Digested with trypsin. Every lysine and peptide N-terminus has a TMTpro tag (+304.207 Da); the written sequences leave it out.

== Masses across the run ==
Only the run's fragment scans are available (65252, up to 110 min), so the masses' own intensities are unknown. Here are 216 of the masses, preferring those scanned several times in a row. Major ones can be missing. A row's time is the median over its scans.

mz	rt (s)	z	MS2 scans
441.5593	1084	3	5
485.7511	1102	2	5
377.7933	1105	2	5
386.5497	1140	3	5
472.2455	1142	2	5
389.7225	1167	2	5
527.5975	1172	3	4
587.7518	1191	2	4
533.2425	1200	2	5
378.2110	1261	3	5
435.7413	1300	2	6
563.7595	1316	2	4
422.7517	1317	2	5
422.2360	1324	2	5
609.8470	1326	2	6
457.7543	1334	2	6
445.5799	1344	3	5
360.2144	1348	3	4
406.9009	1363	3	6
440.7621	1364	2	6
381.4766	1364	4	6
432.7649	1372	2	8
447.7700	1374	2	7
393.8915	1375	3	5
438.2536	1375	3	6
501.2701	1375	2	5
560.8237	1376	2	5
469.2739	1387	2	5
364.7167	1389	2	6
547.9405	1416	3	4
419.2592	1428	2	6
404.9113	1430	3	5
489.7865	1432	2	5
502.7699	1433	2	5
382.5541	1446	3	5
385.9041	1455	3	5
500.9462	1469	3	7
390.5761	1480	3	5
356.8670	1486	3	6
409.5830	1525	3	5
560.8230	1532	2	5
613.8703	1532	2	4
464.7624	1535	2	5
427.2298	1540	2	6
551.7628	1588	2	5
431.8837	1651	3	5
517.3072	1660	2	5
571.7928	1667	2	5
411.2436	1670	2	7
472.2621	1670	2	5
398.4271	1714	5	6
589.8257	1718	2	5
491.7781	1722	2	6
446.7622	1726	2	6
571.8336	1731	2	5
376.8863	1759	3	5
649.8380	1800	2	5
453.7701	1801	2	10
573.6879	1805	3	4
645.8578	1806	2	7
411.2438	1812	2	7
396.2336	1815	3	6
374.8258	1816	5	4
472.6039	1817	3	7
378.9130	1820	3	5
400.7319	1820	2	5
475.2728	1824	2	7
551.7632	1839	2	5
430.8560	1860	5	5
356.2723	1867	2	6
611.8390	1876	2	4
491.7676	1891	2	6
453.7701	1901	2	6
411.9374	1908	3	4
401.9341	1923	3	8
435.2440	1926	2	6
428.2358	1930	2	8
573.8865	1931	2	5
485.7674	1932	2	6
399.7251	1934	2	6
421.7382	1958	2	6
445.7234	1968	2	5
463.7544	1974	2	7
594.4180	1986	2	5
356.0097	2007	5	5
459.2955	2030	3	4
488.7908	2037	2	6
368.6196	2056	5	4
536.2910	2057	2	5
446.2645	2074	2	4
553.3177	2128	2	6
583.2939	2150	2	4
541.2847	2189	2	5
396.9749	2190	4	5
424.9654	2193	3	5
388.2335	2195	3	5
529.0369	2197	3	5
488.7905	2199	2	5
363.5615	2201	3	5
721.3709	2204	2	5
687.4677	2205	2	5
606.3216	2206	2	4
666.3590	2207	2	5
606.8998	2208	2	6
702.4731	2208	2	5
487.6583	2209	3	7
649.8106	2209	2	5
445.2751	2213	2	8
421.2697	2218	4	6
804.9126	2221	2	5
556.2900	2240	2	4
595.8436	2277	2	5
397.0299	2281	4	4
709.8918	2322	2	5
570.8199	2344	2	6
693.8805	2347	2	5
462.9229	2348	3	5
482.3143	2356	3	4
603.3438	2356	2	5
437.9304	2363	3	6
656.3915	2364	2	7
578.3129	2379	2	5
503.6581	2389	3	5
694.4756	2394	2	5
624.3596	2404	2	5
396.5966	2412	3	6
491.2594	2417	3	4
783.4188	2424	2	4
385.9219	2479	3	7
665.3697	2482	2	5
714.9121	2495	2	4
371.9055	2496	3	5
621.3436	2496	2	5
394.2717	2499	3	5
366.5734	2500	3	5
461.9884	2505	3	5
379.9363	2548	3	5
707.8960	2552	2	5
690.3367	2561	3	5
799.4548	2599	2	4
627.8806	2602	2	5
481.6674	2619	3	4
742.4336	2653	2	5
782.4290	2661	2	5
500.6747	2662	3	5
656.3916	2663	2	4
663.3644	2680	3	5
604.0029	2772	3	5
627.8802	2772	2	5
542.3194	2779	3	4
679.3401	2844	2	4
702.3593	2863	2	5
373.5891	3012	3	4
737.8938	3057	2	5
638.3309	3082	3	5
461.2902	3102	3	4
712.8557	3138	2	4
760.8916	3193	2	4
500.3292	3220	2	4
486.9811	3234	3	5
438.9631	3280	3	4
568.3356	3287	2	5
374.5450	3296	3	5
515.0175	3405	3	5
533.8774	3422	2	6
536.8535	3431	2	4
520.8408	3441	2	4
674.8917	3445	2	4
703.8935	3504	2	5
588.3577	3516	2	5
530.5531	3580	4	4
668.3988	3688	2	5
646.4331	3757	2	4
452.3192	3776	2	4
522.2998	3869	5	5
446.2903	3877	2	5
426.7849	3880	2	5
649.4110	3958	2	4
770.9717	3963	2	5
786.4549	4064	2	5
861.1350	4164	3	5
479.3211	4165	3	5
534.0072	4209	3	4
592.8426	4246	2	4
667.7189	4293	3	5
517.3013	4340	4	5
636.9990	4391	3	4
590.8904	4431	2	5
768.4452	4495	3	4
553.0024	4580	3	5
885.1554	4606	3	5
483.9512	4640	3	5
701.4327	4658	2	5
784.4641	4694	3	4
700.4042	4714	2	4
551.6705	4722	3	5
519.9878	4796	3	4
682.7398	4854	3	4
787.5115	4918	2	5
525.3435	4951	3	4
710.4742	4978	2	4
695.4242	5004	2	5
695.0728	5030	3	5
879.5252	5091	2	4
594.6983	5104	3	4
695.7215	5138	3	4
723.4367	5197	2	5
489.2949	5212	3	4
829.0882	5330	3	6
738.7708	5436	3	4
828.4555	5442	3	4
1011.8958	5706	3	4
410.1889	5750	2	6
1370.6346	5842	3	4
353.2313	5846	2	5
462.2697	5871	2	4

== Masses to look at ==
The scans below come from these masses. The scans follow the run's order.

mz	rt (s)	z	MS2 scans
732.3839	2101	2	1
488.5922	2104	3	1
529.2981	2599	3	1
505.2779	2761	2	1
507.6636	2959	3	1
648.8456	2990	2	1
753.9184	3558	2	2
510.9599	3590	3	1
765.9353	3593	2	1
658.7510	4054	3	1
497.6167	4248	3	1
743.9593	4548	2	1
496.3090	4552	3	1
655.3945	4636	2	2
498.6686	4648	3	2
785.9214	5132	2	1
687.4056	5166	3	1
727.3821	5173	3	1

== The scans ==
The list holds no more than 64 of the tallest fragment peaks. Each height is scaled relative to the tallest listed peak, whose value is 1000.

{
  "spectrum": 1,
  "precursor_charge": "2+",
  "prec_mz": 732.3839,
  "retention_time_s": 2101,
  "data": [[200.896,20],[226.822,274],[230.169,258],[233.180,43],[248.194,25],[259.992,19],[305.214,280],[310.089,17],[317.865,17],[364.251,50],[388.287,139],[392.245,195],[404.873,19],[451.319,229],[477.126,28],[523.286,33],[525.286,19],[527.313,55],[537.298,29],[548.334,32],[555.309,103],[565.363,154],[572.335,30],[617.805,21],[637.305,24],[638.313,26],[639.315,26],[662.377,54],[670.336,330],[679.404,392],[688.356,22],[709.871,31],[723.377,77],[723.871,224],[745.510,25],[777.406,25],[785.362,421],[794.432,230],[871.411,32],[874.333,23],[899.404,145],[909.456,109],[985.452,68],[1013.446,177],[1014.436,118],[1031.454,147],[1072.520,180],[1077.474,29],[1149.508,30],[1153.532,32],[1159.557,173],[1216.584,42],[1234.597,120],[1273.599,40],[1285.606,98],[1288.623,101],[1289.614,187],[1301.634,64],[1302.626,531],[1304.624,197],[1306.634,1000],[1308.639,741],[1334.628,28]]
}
Peaks accounted for: 305.214 (whole tag) | 364.251 (a1) | 392.245 (b1) | 451.319 (y1) | 527.313 (a2) | 537.298 (b2-H2O) | 548.334 (y2-NH3) | 555.309 (b2) | 565.363 (y2) | 662.377 (y3-NH3) | 670.336 (b3) | 679.404 (y3) | 723.377 (p-H2O²⁺) | 723.871 (p-NH3²⁺) | 777.406 (y4-NH3) | 785.362 (b4) | 794.432 (y4) | 871.411 (a5) | 899.404 (b5) | 909.456 (y5) | 985.452 (a6) | 1013.446 (b6) | 1072.520 (y6)
First choice: SYDDNNK (99%)

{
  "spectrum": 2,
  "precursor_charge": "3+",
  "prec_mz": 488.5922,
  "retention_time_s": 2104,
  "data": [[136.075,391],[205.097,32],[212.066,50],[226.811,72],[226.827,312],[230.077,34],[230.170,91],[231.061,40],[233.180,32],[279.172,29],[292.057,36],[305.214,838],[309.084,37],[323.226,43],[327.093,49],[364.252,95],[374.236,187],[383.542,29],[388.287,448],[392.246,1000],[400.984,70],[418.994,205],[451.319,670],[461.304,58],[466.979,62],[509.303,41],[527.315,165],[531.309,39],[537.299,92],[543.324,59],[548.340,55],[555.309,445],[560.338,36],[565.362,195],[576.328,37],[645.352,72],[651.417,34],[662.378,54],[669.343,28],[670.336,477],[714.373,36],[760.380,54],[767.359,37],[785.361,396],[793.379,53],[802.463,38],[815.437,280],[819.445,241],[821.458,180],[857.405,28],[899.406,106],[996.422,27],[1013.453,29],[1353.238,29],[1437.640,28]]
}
The same neutral mass as scan 1, at another charge and at about the same time. Recurring here: that scan's b1, b2, b3, b4, b5, b6, y1 and y2.
Peaks accounted for: 136.075 (imm Y) | 230.077 (internal DN) | 231.061 (internal DD) | 305.214 (whole tag) | 364.252 (a1) | 392.246 (b1) | 451.319 (y1) | 527.315 (a2) | 537.299 (b2-H2O) | 548.340 (y2-NH3) | 555.309 (b2) | 565.362 (y2) | 662.378 (y3-NH3) | 670.336 (b3) | 767.359 (b4-H2O) | 785.361 (b4) | 899.406 (b5) | 996.422 (b6-NH3) | 1013.453 (b6)
First choice: SYDDNNK (99%)

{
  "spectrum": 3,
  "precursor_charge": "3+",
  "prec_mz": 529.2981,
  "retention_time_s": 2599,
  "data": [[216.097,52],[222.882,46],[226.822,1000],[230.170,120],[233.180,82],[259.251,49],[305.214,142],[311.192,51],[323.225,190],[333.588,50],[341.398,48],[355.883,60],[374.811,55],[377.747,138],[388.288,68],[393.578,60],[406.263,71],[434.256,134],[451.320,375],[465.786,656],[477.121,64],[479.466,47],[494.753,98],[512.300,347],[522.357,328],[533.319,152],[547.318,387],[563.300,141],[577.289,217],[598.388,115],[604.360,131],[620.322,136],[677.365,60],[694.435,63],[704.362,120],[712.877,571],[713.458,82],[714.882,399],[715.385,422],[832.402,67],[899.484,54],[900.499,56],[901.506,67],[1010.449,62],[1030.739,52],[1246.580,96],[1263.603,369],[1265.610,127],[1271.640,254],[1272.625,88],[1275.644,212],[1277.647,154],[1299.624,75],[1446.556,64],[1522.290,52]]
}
Peaks accounted for: 305.214 (whole tag) | 377.747 (y3²⁺) | 406.263 (a1) | 434.256 (b1) | 451.320 (y1) | 494.753 (b6²⁺) | 512.300 (y6²⁺) | 563.300 (b2) | 598.388 (y2) | 620.322 (b3) | 832.402 (b5)
First choice: EEGPDRFK (99%)

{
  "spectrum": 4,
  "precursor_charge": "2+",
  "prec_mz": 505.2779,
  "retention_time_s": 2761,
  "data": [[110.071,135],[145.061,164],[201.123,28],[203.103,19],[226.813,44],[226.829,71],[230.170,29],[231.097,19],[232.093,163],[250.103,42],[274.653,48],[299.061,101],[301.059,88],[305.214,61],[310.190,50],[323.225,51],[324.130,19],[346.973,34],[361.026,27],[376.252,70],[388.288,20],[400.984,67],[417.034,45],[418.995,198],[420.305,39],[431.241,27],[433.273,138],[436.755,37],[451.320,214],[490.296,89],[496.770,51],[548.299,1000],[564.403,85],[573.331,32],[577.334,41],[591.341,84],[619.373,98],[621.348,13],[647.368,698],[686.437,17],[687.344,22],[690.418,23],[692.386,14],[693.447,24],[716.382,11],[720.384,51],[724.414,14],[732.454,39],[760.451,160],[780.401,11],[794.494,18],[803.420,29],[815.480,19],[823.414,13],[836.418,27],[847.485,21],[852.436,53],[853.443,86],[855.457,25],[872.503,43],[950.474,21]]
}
Peaks accounted for: 145.061 (y2-H2O) | 201.123 (internal LS) | 232.093 (y3-H2O) | 250.103 (y3) | 305.214 (whole tag) | 433.273 (b1) | 548.299 (b2) | 619.373 (a3) | 647.368 (b3) | 732.454 (a4) | 760.451 (b4) | 847.485 (b5)
First choice: QDVLSGS (50%)

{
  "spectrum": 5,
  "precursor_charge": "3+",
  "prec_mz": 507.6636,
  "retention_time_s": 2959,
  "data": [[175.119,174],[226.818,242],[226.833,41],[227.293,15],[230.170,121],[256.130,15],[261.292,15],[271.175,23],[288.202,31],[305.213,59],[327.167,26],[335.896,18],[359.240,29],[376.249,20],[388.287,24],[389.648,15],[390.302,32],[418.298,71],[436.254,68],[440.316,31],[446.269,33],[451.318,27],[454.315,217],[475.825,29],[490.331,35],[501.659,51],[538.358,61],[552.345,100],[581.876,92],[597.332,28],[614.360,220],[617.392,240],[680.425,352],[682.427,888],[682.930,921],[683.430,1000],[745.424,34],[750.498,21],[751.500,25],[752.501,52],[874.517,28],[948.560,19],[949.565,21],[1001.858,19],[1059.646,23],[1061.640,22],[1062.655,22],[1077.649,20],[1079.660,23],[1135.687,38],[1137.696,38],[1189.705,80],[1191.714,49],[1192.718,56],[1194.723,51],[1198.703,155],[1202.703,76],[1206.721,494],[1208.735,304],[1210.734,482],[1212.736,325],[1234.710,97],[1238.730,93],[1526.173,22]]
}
Peaks accounted for: 175.119 (y1) | 271.175 (y2-NH3) | 288.202 (y2) | 305.213 (whole tag) | 359.240 (y3) | 390.302 (a1) | 418.298 (b1) | 446.269 (y4) | 454.315 (b3²⁺) | 501.659 (p-H2O³⁺) | 538.358 (b5²⁺) | 552.345 (y8²⁺) | 581.876 (b6²⁺) | 597.332 (y6-NH3) | 614.360 (y6) | 617.392 (b7²⁺)
First choice: LGKPASAIR (99%)

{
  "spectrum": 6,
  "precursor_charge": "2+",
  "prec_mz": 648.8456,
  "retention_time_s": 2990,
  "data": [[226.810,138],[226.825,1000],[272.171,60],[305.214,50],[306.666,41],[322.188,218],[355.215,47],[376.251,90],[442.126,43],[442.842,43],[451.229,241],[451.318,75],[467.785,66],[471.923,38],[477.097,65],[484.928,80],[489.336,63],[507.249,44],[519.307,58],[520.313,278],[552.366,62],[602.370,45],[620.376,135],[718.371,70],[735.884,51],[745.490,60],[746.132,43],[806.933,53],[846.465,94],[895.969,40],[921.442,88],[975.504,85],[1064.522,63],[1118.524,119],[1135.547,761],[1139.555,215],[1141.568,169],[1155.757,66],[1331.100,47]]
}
Peaks accounted for: 305.214 (whole tag) | 322.188 (y2) | 376.251 (b1) | 451.229 (y3) | 489.336 (b2) | 846.465 (b5) | 921.442 (y7) | 975.504 (b6)
First choice: ALNQDEFR (95%)

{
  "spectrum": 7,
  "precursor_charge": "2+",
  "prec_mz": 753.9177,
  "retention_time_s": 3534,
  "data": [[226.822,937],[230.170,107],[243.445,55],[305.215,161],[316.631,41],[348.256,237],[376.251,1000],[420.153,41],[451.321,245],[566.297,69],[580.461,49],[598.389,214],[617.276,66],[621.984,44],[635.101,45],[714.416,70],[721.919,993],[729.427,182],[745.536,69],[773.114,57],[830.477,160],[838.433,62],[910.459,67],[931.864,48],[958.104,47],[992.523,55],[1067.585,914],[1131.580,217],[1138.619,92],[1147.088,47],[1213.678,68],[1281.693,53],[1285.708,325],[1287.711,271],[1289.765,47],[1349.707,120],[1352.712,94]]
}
Peaks accounted for: 305.215 (whole tag) | 348.256 (a1) | 376.251 (b1) | 451.321 (y1) | 566.297 (y7²⁺) | 598.389 (y2) | 721.919 (p-CH4SO²⁺) | 729.427 (y3) | 830.477 (y4) | 992.523 (b7-CH4SO) | 1067.585 (y7-CH4SO) | 1131.580 (y7)
First choice: APGM[Oxidation]TMFK (99%)

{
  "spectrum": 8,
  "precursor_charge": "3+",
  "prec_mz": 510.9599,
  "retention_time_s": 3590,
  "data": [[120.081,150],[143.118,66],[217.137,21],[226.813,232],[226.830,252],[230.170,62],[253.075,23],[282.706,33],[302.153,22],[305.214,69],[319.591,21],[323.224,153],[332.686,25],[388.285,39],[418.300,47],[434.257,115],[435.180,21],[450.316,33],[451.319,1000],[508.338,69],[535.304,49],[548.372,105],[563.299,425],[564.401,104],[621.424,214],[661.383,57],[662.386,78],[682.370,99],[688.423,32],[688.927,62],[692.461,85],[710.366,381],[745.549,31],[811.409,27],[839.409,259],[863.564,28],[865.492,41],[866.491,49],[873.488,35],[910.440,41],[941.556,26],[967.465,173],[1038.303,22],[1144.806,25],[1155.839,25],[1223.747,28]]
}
Peaks accounted for: 120.081 (imm F) | 282.706 (y2²⁺) | 305.214 (whole tag) | 434.257 (b1) | 451.319 (y1) | 535.304 (a2) | 563.299 (b2) | 564.401 (y2) | 621.424 (y3) | 682.370 (a3) | 692.461 (y4) | 710.366 (b3) | 811.409 (a4) | 839.409 (b4) | 910.440 (b5) | 967.465 (b6)
First choice: EEFEAGIK (99%)

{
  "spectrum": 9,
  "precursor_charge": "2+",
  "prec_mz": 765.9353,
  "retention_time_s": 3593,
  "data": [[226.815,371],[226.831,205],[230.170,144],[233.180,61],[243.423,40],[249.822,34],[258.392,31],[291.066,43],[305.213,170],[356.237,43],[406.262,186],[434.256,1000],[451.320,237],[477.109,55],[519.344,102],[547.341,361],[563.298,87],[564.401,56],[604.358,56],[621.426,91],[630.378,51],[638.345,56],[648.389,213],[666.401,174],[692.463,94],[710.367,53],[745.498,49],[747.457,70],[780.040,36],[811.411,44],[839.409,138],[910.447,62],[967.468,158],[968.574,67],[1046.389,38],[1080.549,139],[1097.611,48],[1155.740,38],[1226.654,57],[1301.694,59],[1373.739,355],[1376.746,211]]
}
The same neutral mass as scan 8, at another charge and at about the same time. The peaks in common include scan 8's b3, b4, b5, b6, y1, y2, y3 and y4.
Peaks accounted for: 305.213 (whole tag) | 406.262 (a1) | 434.256 (b1) | 451.320 (y1) | 563.298 (b2) | 564.401 (y2) | 621.426 (y3) | 692.463 (y4) | 710.367 (b3) | 811.411 (a4) | 839.409 (b4) | 910.447 (b5) | 967.468 (b6) | 968.574 (y6) | 1080.549 (b7) | 1097.611 (y7)
First choice: EEFEAGIK (99%)

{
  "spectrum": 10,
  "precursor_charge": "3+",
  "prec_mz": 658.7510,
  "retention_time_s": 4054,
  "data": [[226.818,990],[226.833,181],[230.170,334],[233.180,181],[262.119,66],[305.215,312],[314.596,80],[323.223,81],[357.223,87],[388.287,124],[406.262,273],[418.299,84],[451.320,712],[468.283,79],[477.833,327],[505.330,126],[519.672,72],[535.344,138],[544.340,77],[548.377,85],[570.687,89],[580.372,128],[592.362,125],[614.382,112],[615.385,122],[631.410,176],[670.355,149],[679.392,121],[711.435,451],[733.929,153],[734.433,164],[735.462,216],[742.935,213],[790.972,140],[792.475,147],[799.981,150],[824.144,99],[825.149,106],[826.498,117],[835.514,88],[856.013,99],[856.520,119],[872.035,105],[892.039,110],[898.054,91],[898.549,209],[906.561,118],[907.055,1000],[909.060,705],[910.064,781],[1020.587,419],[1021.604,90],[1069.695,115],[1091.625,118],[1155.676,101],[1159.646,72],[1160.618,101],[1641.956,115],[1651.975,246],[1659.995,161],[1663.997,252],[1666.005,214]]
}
Peaks accounted for: 305.215 (whole tag) | 406.262 (b1) | 451.320 (y1) | 477.833 (y3²⁺) | 505.330 (b2) | 535.344 (y4²⁺) | 592.362 (b3) | 679.392 (b4) | 735.462 (y8²⁺) | 792.475 (b5) | 1020.587 (b7) | 1069.695 (y4) | 1091.625 (b8)
First choice: TVSSLLDAKK (99%)

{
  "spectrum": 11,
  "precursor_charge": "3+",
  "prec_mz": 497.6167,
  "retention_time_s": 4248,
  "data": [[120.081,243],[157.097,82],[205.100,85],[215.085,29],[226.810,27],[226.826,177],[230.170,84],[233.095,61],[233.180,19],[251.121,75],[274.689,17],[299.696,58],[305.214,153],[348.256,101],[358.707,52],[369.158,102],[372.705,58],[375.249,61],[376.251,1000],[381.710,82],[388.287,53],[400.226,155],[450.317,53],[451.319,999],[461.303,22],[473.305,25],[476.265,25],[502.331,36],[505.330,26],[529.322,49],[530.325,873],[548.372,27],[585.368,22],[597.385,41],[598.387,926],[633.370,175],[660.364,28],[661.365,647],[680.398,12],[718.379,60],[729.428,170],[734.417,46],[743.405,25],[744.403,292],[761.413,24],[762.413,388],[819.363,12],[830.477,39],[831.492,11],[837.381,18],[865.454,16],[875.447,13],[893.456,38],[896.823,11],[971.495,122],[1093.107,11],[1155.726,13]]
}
Against scan 7, the neutral mass is about 15.99 Da lighter. The peaks in common include scan 7's b1, y1, y2, y3 and y4.
Peaks accounted for: 120.081 (imm F) | 205.100 (internal MT-CO) | 215.085 (internal MT-H2O) | 233.095 (internal MT) | 299.696 (y2²⁺) | 305.214 (whole tag) | 348.256 (a1) | 376.251 (b1) | 451.319 (y1) | 473.305 (b2) | 502.331 (a3) | 530.325 (b3) | 598.387 (y2) | 633.370 (a4) | 661.365 (b4) | 729.428 (y3) | 734.417 (a5) | 744.403 (b5-H2O) | 762.413 (b5) | 830.477 (y4) | 865.454 (a6) | 875.447 (b6-H2O) | 893.456 (b6)
First choice: APGMTMFK (99%)

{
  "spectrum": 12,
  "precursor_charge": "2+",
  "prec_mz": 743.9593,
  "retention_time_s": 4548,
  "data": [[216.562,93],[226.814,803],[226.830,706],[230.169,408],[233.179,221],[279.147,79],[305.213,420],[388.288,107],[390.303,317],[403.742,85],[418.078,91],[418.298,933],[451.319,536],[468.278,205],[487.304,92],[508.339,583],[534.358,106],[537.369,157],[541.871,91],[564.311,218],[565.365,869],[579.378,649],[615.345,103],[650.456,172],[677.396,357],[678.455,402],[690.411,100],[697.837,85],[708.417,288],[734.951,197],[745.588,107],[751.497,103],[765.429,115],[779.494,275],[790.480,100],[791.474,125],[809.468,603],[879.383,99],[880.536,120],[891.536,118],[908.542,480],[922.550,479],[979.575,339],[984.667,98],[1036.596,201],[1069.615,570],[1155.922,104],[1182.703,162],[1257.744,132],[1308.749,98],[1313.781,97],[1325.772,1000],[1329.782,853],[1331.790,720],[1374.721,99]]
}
Peaks accounted for: 305.213 (whole tag) | 390.303 (a1) | 418.298 (b1) | 451.319 (y1) | 508.339 (y2) | 537.369 (a2) | 565.365 (b2) | 579.378 (y3) | 650.456 (a3) | 678.455 (b3) | 690.411 (y4-H2O) | 708.417 (y4) | 734.951 (p-H2O²⁺) | 751.497 (a4) | 779.494 (b4) | 809.468 (y5) | 908.542 (b5) | 922.550 (y6) | 979.575 (b6) | 1036.596 (b7) | 1069.615 (y7)
First choice: LFLTEAGK (99%)

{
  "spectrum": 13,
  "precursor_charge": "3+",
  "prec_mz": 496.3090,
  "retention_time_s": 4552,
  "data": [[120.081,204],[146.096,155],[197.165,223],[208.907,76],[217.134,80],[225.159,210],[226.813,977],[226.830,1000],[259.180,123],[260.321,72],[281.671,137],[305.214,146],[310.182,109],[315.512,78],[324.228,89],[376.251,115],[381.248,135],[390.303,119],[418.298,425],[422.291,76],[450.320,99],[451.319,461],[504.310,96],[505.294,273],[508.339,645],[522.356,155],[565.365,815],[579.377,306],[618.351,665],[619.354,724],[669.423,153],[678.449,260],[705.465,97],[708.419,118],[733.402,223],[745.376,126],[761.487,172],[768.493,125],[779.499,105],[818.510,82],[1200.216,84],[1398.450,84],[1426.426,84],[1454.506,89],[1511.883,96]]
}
Same neutral mass as scan 12, at another charge and at about the same time. The peaks in common include that scan's b1, b2, b3, b4, y1, y2, y3 and y4.
Peaks accounted for: 120.081 (imm F) | 305.214 (whole tag) | 390.303 (a1) | 418.298 (b1) | 451.319 (y1) | 508.339 (y2) | 565.365 (b2) | 579.377 (y3) | 678.449 (b3) | 708.419 (y4) | 761.487 (b4-H2O) | 779.499 (b4)
First choice: LFLTEAGK (99%)

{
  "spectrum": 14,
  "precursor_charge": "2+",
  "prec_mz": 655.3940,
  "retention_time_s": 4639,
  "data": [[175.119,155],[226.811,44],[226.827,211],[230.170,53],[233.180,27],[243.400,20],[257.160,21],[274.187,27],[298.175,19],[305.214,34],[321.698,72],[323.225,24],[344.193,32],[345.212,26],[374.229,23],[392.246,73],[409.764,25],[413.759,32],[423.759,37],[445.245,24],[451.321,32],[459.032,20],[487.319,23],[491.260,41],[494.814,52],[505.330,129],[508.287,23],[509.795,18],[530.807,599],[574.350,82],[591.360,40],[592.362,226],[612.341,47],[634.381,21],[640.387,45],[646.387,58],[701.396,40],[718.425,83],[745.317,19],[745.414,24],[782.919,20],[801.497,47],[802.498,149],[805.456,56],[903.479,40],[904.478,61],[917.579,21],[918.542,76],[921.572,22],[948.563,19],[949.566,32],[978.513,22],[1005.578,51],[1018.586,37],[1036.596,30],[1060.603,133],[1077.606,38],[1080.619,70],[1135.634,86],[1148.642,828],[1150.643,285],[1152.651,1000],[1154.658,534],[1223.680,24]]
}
Peaks accounted for: 175.119 (y1) | 257.160 (y2-NH3) | 274.187 (y2) | 298.175 (internal LSP) | 305.214 (whole tag) | 344.193 (y3-NH3) | 392.246 (b1) | 445.245 (internal SPLF) | 487.319 (b2-H2O) | 491.260 (y4-NH3) | 505.330 (b2) | 508.287 (y4) | 574.350 (b3-H2O) | 592.362 (b3) | 646.387 (p-H2O²⁺) | 701.396 (y6-NH3) | 718.425 (y6) | 802.498 (b5) | 805.456 (y7) | 918.542 (y8) | 921.572 (a6) | 949.566 (b6) | 1018.586 (b7-H2O) | 1036.596 (b7)
First choice: SLSPLFSVR (99%)

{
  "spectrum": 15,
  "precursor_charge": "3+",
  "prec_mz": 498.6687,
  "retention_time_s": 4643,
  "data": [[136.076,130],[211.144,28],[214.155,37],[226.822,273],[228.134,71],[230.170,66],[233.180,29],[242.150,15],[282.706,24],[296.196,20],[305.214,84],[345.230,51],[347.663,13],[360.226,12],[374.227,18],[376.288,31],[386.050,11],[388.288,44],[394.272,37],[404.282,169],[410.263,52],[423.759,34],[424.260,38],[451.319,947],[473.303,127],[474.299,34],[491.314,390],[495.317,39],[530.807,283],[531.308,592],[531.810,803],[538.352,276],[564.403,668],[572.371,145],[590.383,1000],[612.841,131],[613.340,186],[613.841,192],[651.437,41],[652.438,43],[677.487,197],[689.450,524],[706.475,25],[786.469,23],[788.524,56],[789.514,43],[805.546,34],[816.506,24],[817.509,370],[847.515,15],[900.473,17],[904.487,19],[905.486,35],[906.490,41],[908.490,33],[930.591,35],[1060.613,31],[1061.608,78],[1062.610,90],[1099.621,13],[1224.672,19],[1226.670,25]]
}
Peaks accounted for: 214.155 (internal QI-CO) | 228.134 (internal VQ) | 242.150 (internal QI) | 282.706 (y2²⁺) | 305.214 (whole tag) | 376.288 (a1) | 404.282 (b1) | 451.319 (y1) | 473.303 (b2-H2O) | 491.314 (b2) | 564.403 (y2) | 572.371 (b3-H2O) | 590.383 (b3) | 677.487 (y3) | 689.450 (b4) | 788.524 (y4-NH3) | 789.514 (a5) | 805.546 (y4) | 817.509 (b5) | 930.591 (b6)
First choice: VSVVQIIK (99%)

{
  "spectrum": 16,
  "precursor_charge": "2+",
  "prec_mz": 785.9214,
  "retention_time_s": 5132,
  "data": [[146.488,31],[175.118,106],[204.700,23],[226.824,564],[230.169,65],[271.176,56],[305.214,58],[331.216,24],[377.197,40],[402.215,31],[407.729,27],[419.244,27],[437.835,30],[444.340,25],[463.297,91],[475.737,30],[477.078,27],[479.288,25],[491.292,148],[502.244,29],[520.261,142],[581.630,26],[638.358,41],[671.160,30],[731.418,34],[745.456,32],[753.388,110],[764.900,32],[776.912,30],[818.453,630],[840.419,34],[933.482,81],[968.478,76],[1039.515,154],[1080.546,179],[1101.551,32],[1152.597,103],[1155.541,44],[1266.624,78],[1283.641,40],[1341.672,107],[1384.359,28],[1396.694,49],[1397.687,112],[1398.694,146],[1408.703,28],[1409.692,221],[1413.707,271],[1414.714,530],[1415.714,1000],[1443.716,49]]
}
Peaks accounted for: 175.118 (y1) | 271.176 (y2-NH3) | 305.214 (whole tag) | 402.215 (y3-NH3) | 419.244 (y3) | 463.297 (a1) | 491.292 (b1) | 638.358 (b2) | 731.418 (y6) | 753.388 (b3) | 776.912 (p-H2O²⁺) | 818.453 (y7) | 840.419 (b4) | 933.482 (y8) | 968.478 (b5) | 1039.515 (b6) | 1080.546 (y9) | 1152.597 (b7) | 1283.641 (b8)
First choice: WFDSQALMLR (99%)

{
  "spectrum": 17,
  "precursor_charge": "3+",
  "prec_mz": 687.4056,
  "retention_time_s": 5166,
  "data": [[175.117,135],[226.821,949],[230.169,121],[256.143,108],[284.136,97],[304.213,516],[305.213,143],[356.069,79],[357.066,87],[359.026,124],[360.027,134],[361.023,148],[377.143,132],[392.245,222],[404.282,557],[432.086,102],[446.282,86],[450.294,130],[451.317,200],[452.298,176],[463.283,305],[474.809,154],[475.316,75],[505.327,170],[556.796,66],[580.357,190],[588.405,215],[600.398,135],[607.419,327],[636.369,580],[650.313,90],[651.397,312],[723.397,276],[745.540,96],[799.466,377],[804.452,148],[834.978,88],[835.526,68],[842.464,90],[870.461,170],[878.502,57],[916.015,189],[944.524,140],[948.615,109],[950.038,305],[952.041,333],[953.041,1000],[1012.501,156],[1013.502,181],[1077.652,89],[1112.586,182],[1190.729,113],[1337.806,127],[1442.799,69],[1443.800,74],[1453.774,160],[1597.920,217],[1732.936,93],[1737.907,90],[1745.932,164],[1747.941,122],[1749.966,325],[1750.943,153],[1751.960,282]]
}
Peaks accounted for: 175.117 (y1) | 304.213 (y2²⁺) | 305.213 (whole tag) | 392.245 (b1) | 463.283 (b2) | 474.809 (y5²⁺) | 607.419 (y2) | 650.313 (internal PYFLE) | 723.397 (b4) | 799.466 (y10²⁺) | 834.978 (y11²⁺) | 835.526 (y4) | 842.464 (a5) | 870.461 (b5) | 948.615 (y5) | 1077.652 (y6) | 1112.586 (b7) | 1190.729 (y7) | 1337.806 (y8) | 1453.774 (b10) | 1597.920 (y10)
First choice: SAPYFLEILDKR (99%)

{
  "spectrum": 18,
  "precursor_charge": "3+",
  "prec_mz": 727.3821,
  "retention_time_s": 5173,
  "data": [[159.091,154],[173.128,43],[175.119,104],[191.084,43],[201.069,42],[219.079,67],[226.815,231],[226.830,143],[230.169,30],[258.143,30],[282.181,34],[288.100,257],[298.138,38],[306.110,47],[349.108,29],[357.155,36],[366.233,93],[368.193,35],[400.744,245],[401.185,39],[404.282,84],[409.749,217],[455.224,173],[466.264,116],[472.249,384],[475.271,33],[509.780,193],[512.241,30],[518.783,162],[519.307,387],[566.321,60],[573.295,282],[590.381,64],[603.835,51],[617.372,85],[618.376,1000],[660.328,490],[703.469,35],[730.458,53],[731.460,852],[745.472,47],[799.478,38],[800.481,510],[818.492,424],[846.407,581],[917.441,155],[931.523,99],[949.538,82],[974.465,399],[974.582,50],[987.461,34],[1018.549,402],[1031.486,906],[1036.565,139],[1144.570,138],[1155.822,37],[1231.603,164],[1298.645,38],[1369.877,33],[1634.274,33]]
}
Peaks accounted for: 159.091 (imm W) | 175.119 (y1) | 191.084 (internal SM-CO) | 201.069 (internal SM-H2O) | 219.079 (internal SM) | 258.143 (internal SLG) | 288.100 (internal SMS-H2O) | 298.138 (internal PAE) | 306.110 (internal SMS) | 404.282 (b1) | 455.224 (y4-NH3) | 472.249 (y4) | 519.307 (b2) | 573.295 (y5) | 590.381 (a3) | 618.376 (b3) | 660.328 (y6) | 703.469 (a4) | 731.460 (b4) | 800.481 (b5-H2O) | 818.492 (b5) | 846.407 (y7) | 917.441 (y8) | 931.523 (b6-H2O) | 949.538 (b6) | 974.465 (y9) | 1018.549 (b7-H2O) | 1031.486 (y10) | 1036.565 (b7) | 1144.570 (y11) | 1231.603 (y12)
First choice: VDVISMSLGGAWSTPAER (99%)

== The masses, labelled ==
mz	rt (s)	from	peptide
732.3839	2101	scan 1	SYDDNNK
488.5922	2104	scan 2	SYDDNNK
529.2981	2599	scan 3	EEGPDRFK
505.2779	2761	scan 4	QDVLSGS (only a guess)
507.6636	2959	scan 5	LGKPASAIR
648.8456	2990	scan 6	ALNQDEFR
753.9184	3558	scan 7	APGM[Oxidation]TMFK
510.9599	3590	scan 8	EEFEAGIK
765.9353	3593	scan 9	EEFEAGIK
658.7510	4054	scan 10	TVSSLLDAKK
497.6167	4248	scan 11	APGMTMFK
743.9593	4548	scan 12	LFLTEAGK
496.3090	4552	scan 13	LFLTEAGK
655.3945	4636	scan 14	SLSPLFSVR
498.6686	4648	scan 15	VSVVQIIK
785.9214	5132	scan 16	WFDSQALMLR
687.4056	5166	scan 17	SAPYFLEILDKR
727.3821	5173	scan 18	VDVISMSLGGAWSTPAER